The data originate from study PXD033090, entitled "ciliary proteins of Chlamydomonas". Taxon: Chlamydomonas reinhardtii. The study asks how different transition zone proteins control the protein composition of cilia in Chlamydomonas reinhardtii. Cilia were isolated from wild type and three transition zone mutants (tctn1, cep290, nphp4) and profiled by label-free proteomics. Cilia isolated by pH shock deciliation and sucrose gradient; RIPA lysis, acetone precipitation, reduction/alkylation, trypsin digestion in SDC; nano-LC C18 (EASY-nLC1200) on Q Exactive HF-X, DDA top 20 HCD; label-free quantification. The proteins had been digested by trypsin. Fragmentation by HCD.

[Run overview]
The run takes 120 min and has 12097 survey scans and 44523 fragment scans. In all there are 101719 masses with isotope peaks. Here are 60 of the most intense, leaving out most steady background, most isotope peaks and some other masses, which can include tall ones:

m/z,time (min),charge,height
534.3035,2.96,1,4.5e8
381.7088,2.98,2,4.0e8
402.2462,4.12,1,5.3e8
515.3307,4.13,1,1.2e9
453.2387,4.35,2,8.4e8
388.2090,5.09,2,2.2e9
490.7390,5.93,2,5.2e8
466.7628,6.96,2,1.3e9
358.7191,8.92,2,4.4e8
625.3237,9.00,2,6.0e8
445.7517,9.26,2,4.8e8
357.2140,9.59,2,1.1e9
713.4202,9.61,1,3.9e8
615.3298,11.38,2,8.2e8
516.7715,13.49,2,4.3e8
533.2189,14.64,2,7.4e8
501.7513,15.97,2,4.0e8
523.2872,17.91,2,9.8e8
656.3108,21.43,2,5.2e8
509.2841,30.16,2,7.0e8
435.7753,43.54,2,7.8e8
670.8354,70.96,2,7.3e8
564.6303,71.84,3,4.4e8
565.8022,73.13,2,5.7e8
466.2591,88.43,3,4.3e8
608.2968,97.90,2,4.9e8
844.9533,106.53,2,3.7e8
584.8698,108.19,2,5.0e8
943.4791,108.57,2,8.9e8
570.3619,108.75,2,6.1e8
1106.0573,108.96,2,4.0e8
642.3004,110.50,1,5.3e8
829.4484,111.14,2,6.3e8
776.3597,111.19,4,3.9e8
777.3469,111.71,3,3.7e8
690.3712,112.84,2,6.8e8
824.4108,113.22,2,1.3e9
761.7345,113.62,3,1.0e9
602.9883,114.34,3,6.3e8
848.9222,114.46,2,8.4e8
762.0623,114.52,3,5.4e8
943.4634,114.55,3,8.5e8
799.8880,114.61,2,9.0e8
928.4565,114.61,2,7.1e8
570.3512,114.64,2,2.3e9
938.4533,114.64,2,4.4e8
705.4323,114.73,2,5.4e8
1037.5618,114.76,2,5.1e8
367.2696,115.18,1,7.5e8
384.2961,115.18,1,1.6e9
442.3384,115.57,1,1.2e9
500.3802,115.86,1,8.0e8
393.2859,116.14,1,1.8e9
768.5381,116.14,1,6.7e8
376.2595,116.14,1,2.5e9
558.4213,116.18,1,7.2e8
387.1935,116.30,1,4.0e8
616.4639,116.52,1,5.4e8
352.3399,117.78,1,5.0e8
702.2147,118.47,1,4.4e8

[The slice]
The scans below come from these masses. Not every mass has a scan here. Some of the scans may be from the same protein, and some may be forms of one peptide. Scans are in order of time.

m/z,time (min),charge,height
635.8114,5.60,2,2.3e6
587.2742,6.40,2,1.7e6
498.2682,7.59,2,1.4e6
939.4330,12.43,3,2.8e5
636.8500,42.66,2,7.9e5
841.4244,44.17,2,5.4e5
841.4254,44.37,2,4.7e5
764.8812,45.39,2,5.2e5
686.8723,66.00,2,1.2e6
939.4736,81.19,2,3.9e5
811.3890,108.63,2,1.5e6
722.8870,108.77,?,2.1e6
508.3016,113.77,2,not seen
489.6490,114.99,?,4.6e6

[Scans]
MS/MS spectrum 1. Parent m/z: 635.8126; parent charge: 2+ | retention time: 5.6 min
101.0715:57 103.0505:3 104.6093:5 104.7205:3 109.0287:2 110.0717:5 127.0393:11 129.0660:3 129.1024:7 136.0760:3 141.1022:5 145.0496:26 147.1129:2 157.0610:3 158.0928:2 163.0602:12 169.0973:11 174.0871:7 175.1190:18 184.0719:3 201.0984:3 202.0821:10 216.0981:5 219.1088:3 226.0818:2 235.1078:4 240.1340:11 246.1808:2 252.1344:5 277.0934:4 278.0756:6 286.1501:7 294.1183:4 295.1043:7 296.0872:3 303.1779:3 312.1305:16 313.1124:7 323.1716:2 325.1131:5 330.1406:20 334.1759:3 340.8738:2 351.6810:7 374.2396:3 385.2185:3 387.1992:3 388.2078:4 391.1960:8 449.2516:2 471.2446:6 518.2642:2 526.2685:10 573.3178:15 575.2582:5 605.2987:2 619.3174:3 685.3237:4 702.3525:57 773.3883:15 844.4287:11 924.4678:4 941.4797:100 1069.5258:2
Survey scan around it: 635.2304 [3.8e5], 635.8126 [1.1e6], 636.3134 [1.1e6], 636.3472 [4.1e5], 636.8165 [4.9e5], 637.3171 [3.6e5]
Candidate: NSQPAAPSSQQR 99%
Explained peaks: 101.0715 is Q immonium; 141.1022 is internal PA-CO; 158.0928 is y1-NH3; 169.0973 is internal PA; 174.0871 is a2; 175.1190 is y1; 184.0719 is b2-H2O; 202.0821 is b2; 216.0981 is internal SQ; 240.1340 is internal PAA; 286.1501 is y2-NH3; 303.1779 is y2; 312.1305 is b3-H2O; 313.1124 is b3-NH3; 330.1406 is b3; 351.6810 is y6^2+; 387.1992 is y7^2+; 471.2446 is y9^2+; 518.2642 is y4; 526.2685 is y10-H2O^2+; 605.2987 is y5; 685.3237 is y6-NH3; 702.3525 is y6; 773.3883 is y7; 844.4287 is y8; 941.4797 is y9; 1069.5258 is y10

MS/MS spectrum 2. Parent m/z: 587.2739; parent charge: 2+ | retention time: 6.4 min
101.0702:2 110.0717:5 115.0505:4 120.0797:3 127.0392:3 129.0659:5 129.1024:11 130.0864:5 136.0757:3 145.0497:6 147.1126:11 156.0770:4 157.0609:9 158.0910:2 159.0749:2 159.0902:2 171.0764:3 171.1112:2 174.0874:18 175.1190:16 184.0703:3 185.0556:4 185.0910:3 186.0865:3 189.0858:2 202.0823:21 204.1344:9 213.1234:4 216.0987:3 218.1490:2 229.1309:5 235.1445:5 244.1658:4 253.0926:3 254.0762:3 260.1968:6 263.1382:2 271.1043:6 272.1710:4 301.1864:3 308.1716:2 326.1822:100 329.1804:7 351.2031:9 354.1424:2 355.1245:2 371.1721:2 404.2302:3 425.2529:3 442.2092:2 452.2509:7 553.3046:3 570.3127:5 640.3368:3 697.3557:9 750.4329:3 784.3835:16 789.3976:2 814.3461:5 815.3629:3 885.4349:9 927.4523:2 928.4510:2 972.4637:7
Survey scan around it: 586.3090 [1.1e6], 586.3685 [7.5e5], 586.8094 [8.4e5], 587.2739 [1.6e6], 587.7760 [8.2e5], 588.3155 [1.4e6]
Candidate: NSSTSGSTTFGK 99%
Explained peaks: 120.0797 is F immonium; 129.1024 is y1-H2O; 130.0864 is y1-NH3; 147.1126 is y1; 174.0874 is a2; 184.0703 is b2-H2O; 185.0556 is b2-NH3; 202.0823 is b2; 204.1344 is y2; 271.1043 is b3-H2O; 351.2031 is y3; 452.2509 is y4; 553.3046 is y5; 640.3368 is y6; 697.3557 is y7; 784.3835 is y8; 885.4349 is y9; 972.4637 is y10

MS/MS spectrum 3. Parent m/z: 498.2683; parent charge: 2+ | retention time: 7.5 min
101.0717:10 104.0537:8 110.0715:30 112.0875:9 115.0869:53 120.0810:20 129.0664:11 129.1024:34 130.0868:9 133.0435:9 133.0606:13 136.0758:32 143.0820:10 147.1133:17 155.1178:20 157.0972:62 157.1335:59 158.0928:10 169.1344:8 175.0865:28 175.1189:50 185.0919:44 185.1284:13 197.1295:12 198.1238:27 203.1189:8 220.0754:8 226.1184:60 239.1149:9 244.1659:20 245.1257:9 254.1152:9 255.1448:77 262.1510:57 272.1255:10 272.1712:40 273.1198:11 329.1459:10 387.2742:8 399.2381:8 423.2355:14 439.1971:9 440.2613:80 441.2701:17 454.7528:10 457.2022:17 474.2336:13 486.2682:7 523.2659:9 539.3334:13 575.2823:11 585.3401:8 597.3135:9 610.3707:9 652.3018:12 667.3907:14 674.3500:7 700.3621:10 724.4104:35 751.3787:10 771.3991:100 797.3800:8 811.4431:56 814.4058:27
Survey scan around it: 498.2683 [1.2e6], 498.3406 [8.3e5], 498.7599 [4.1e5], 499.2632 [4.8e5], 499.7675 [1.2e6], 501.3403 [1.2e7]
Candidate: SPSGGAVPPAR 99%
Explained peaks: 112.0875 is R-NH3 immonium; 157.0972 is a2; 158.0928 is y1-NH3; 175.1189 is y1; 185.0919 is b2; 254.1152 is b3-H2O; 272.1255 is b3; 273.1198 is internal SGGA; 329.1459 is b4; 423.2355 is y4-NH3; 439.1971 is b6-H2O; 440.2613 is y4; 454.7528 is y10^2+; 457.2022 is b6; 539.3334 is y5; 610.3707 is y6; 667.3907 is y7; 724.4104 is y8; 811.4431 is y9

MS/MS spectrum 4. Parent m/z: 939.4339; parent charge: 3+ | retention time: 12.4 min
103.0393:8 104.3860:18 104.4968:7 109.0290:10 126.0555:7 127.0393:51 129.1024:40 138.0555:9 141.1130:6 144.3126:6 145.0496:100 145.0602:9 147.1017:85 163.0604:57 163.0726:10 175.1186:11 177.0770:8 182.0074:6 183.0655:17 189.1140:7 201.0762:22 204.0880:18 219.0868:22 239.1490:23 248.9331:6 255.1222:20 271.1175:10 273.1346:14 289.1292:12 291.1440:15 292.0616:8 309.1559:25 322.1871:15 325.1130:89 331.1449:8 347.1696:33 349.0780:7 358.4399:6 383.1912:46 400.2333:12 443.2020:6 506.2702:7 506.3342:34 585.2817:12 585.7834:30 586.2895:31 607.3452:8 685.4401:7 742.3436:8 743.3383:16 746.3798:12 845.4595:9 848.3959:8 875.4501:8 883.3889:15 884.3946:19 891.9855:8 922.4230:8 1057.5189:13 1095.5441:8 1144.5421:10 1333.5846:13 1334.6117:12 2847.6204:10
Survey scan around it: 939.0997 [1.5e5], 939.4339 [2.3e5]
Candidate: KQVGGGGGSGPNSTGGDGSNSPDVGTSTPQR picked at isotope +1 50%
Explained peaks: 175.1186 is y1; 239.1490 is b2-H2O; 400.2333 is y3; 746.3798 is y7; 845.4595 is y8; 1057.5189 is y10; 1144.5421 is y11

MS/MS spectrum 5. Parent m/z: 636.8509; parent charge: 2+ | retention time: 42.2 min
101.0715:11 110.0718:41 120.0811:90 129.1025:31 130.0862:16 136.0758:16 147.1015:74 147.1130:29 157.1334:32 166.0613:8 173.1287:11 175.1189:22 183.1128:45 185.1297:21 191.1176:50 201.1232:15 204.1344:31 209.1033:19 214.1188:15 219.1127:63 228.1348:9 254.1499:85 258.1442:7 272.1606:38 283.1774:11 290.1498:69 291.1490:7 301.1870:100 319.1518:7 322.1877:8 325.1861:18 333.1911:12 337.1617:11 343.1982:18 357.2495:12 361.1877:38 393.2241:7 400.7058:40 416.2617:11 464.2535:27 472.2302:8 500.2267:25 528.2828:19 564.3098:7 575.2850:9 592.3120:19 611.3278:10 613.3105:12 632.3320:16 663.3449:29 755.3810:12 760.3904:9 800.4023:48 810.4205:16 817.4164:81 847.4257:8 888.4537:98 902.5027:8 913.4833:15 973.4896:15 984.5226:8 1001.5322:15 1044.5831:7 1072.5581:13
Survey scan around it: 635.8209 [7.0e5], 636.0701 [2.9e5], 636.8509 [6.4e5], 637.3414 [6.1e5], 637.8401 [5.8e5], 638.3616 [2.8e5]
Candidate: LSAIAGQSELQR 99%
Explained peaks: 101.0715 is Q immonium; 173.1287 is a2; 175.1189 is y1; 183.1128 is b2-H2O; 201.1232 is b2; 254.1499 is b3-H2O; 272.1606 is b3; 343.1982 is internal SAIA; 416.2617 is y3; 528.2828 is y4-NH3; 632.3320 is y5; 760.3904 is y6; 817.4164 is y7; 888.4537 is y8; 1001.5322 is y9
Looks chimeric with: FAAAIHAQYPGK [z=2] - 147.1130 is y1; 204.1344 is y2; 219.1127 is b2; 290.1498 is b3; 301.1870 is y3; 361.1877 is b4; 464.2535 is y4; 592.3120 is y5; 611.3278 is b6; 663.3449 is y6; 800.4023 is y7; 810.4205 is b8; 913.4833 is y8; 973.4896 is b9; 984.5226 is y9

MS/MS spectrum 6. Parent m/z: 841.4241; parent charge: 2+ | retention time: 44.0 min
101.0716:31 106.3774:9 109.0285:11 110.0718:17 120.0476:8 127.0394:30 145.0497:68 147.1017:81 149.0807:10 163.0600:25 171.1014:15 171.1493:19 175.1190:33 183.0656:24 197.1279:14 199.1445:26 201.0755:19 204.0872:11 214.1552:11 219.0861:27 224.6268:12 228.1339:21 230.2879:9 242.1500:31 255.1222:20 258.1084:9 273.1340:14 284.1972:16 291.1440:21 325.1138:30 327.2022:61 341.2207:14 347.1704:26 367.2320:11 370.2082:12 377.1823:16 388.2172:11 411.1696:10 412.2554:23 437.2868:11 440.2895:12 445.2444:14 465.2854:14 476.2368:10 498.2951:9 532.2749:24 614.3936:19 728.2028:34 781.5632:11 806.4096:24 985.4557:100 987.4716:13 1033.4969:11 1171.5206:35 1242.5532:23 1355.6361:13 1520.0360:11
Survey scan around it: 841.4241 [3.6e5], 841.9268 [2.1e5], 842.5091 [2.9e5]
Candidate: VVQLAGEPSGPDSGPGSK 90%
Explained peaks: 101.0716 is Q immonium; 171.1493 is a2; 199.1445 is b2; 242.1500 is internal LAG; 258.1084 is internal AGE; 327.2022 is b3; 341.2207 is internal VQL; 370.2082 is y4-H2O; 388.2172 is y4; 412.2554 is internal VQLA; 440.2895 is b4; 445.2444 is y5; 532.2749 is y6; 985.4557 is y11; 1171.5206 is y13; 1242.5532 is y14; 1355.6361 is y15

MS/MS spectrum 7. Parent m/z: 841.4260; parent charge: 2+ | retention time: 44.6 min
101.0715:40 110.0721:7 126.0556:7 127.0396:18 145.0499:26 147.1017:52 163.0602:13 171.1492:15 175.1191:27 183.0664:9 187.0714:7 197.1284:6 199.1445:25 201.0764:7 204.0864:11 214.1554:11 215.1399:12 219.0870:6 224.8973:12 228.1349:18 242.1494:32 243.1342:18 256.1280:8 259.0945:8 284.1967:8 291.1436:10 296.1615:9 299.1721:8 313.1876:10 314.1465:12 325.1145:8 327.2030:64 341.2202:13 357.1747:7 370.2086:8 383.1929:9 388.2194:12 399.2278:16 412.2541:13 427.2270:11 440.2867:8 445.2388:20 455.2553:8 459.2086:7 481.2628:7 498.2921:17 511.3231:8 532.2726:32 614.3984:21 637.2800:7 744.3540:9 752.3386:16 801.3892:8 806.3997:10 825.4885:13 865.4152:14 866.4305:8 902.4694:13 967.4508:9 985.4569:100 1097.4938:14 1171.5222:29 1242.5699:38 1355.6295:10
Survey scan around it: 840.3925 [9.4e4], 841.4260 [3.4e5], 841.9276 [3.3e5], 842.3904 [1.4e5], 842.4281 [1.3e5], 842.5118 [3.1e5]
The same precursor as scan 6. Recurring here: scan 6's b4, y4, y5, y6, y11, y13, y14 and y15.
Candidate: VVQLAGEPSGPDSGPGSK 99%
Explained peaks: 101.0715 is Q immonium; 171.1492 is a2; 187.0714 is internal GE; 199.1445 is b2; 214.1554 is internal QL-CO; 228.1349 is internal VQ; 242.1494 is internal QL; 313.1876 is internal QLA; 327.2030 is b3; 341.2202 is internal VQL; 370.2086 is y4-H2O; 388.2194 is y4; 412.2541 is internal VQLA; 427.2270 is y5-H2O; 440.2867 is b4; 445.2388 is y5; 511.3231 is b5; 532.2726 is y6; 744.3540 is y8; 967.4508 is y11-H2O; 985.4569 is y11; 1171.5222 is y13; 1242.5699 is y14; 1355.6295 is y15

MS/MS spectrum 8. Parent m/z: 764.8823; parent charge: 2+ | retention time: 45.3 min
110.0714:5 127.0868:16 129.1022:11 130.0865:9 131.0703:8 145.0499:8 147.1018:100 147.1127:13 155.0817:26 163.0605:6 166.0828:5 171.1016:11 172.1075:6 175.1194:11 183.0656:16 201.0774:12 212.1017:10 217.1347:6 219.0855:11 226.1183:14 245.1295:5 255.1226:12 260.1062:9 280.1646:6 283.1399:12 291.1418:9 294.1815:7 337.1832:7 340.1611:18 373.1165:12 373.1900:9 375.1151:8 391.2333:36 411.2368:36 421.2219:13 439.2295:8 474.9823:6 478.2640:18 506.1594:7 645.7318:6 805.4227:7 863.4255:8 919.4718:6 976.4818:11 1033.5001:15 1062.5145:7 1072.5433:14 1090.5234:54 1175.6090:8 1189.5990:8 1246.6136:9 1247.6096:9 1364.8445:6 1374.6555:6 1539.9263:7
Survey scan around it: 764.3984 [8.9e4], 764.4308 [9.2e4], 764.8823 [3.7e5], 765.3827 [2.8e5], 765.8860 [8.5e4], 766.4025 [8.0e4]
Candidate: GPAGGVGGGGGGGGGVSPFK 99%
Explained peaks: 127.0868 is a2; 129.1022 is y1-H2O; 130.0865 is y1-NH3; 147.1127 is y1; 155.0817 is b2; 217.1347 is internal PF-CO; 226.1183 is b3; 245.1295 is internal PF; 283.1399 is b4; 294.1815 is y2; 340.1611 is b5; 391.2333 is y3; 411.2368 is a6; 421.2219 is b6-H2O; 439.2295 is b6; 478.2640 is y4; 805.4227 is y9; 919.4718 is y11; 976.4818 is y12; 1033.5001 is y13; 1090.5234 is y14; 1189.5990 is y15; 1246.6136 is y16; 1247.6096 is y16 isotope; 1374.6555 is y18

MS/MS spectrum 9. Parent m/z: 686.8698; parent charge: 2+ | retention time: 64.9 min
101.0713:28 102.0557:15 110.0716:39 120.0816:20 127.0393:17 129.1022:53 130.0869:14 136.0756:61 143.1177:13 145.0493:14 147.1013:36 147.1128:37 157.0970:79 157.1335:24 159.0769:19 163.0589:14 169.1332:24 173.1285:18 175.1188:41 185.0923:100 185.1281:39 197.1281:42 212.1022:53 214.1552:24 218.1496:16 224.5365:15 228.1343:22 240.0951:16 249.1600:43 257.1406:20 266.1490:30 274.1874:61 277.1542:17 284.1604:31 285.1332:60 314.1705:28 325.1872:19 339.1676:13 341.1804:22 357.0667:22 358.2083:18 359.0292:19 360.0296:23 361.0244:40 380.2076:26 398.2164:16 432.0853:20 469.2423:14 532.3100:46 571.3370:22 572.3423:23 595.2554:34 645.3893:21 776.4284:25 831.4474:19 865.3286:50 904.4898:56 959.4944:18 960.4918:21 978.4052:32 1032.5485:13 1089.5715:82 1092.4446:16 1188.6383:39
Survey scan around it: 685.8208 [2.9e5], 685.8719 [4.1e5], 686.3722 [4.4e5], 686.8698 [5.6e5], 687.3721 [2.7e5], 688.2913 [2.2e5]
Candidate: SPVGQGAMLGSQLK 99%
Explained peaks: 101.0713 is Q immonium; 129.1022 is y1-H2O; 130.0869 is y1-NH3; 147.1128 is y1; 157.0970 is a2; 185.0923 is b2; 266.1490 is b3-H2O; 284.1604 is b3; 341.1804 is b4; 380.2076 is y7-NH3^2+; 469.2423 is b5; 532.3100 is y5; 645.3893 is y6; 776.4284 is y7; 904.4898 is y9; 1032.5485 is y10; 1089.5715 is y11; 1188.6383 is y12

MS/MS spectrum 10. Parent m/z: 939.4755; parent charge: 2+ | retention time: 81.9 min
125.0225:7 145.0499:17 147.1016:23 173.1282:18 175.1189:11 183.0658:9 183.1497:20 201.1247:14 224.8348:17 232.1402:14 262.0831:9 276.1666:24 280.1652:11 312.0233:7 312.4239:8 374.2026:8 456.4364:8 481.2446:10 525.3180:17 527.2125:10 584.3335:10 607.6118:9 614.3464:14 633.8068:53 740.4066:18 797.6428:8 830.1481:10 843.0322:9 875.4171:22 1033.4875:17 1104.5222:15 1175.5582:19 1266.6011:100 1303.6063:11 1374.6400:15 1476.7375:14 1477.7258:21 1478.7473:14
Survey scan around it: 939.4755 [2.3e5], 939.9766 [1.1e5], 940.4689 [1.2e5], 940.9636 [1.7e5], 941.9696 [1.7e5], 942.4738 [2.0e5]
Candidate: SLGGSPLPGQEDTGGPPVGR 90%
Explained peaks: 173.1282 is a2; 175.1189 is y1; 201.1247 is b2; 232.1402 is y2; 481.2446 is b6-H2O; 525.3180 is y5; 527.2125 is internal PGQED; 633.8068 is y13^2+; 740.4066 is y8; 1266.6011 is y13; 1476.7375 is y15
Looks chimeric with: SLGFTAGAAASAPASAASDTR [z=2] - 276.1666 is y2; 875.4171 is y9; 1033.4875 is y11; 1104.5222 is y12; 1175.5582 is y13

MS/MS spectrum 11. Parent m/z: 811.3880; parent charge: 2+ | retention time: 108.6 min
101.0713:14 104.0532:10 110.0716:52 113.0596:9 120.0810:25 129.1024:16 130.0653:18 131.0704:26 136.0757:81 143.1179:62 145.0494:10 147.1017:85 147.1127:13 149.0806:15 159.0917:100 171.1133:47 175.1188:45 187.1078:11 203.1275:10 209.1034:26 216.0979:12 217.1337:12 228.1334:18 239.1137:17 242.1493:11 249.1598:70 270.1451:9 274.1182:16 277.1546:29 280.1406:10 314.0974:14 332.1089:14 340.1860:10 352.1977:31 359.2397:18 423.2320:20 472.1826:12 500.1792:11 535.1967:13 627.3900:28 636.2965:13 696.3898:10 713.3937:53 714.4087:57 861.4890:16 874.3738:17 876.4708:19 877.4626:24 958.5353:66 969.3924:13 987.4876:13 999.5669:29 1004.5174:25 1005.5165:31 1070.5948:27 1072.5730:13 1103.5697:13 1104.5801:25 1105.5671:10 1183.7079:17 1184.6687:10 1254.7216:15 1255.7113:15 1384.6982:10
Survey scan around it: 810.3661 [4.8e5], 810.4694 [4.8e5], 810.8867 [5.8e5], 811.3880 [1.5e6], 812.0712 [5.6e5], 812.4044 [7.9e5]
Candidate: EDSWVQYPAADLAR picked at isotope +1 99%
Explained peaks: 101.0713 is Q immonium; 136.0757 is Y immonium; 159.0917 is W immonium; 175.1188 is y1; 314.0974 is b3-H2O; 332.1089 is b3; 359.2397 is y3; 500.1792 is b4-H2O; 713.3937 is y7; 987.4876 is y9-NH3; 1004.5174 is y9; 1005.5165 is y9 isotope

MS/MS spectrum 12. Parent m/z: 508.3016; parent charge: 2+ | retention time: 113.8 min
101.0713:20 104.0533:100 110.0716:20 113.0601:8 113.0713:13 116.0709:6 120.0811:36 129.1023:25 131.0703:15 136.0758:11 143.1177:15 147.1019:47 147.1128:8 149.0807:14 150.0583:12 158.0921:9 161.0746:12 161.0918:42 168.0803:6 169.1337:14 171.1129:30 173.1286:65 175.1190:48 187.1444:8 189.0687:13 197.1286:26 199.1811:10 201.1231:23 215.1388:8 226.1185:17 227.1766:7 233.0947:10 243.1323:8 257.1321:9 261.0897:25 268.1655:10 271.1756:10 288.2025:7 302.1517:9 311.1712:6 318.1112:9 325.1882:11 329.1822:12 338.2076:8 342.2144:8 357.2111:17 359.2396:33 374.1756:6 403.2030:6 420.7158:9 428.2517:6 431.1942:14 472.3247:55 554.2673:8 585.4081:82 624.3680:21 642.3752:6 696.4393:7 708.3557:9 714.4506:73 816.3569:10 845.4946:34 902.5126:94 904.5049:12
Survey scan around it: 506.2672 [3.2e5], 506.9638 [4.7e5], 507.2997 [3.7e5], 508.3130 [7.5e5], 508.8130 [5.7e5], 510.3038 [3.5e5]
Candidate: LGMELLALR 99%
Explained peaks: 104.0533 is M immonium; 143.1177 is a2; 158.0921 is y1-NH3; 161.0746 is internal GM-CO; 171.1129 is b2; 175.1190 is y1; 189.0687 is internal GM; 199.1811 is internal LL-CO; 215.1388 is internal EL-CO; 227.1766 is internal LL; 233.0947 is internal ME-CO; 243.1323 is internal EL; 261.0897 is internal ME; 271.1756 is y2-NH3; 288.2025 is y2; 302.1517 is b3; 318.1112 is internal GME; 342.2144 is y3-NH3; 359.2396 is y3; 374.1756 is internal MEL; 403.2030 is a4; 431.1942 is b4; 472.3247 is y4; 585.4081 is y5; 696.4393 is y6-H2O; 714.4506 is y6; 845.4946 is y7; 902.5126 is y8

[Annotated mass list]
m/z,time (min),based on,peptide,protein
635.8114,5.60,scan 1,NSQPAAPSSQQR,Uncharacterized protein (A0A2K3D268)
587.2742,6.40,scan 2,NSSTSGSTTFGK,Uncharacterized protein (A0A2K3D268)
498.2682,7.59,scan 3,SPSGGAVPPAR,Uncharacterized protein (A0A2K3D268)
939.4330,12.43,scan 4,KQVGGGGGSGPNSTGGDGSNSPDVGTSTPQR picked at isotope +1 (uncertain),"Uncharacterized protein (A0A2K3D268), if the peptide is right"
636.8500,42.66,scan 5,LSAIAGQSELQR,Uncharacterized protein (A0A2K3D268)
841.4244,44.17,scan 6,VVQLAGEPSGPDSGPGSK,Uncharacterized protein (A0A2K3D268)
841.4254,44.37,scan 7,VVQLAGEPSGPDSGPGSK,Uncharacterized protein (A0A2K3D268)
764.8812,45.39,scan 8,GPAGGVGGGGGGGGGVSPFK,Uncharacterized protein (A0A2K3D268)
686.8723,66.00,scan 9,SPVGQGAMLGSQLK,Uncharacterized protein (A0A2K3D268)
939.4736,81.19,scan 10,SLGGSPLPGQEDTGGPPVGR,Uncharacterized protein (A0A2K3D268)
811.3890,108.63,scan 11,EDSWVQYPAADLAR picked at isotope +1,Uncharacterized protein (A0A2K3D268)
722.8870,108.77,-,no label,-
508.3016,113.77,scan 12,LGMELLALR,Uncharacterized protein (A0A2K3D268)
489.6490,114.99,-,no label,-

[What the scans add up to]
- Scans 1, 2, 3, 5, 6, 7, 8, 9, 10, 11 and 12: 10 peptides of Uncharacterized protein (CHLRE_12g489250v5, A0A2K3D268). These scans cover residues 51-59, 92-105, 174-193, 195-206, 306-323, 505-516, 1642-1652, 1748-1761, 1821-1840 and 1877-1888 of its 1924 residues. Scan 4 may belong here too.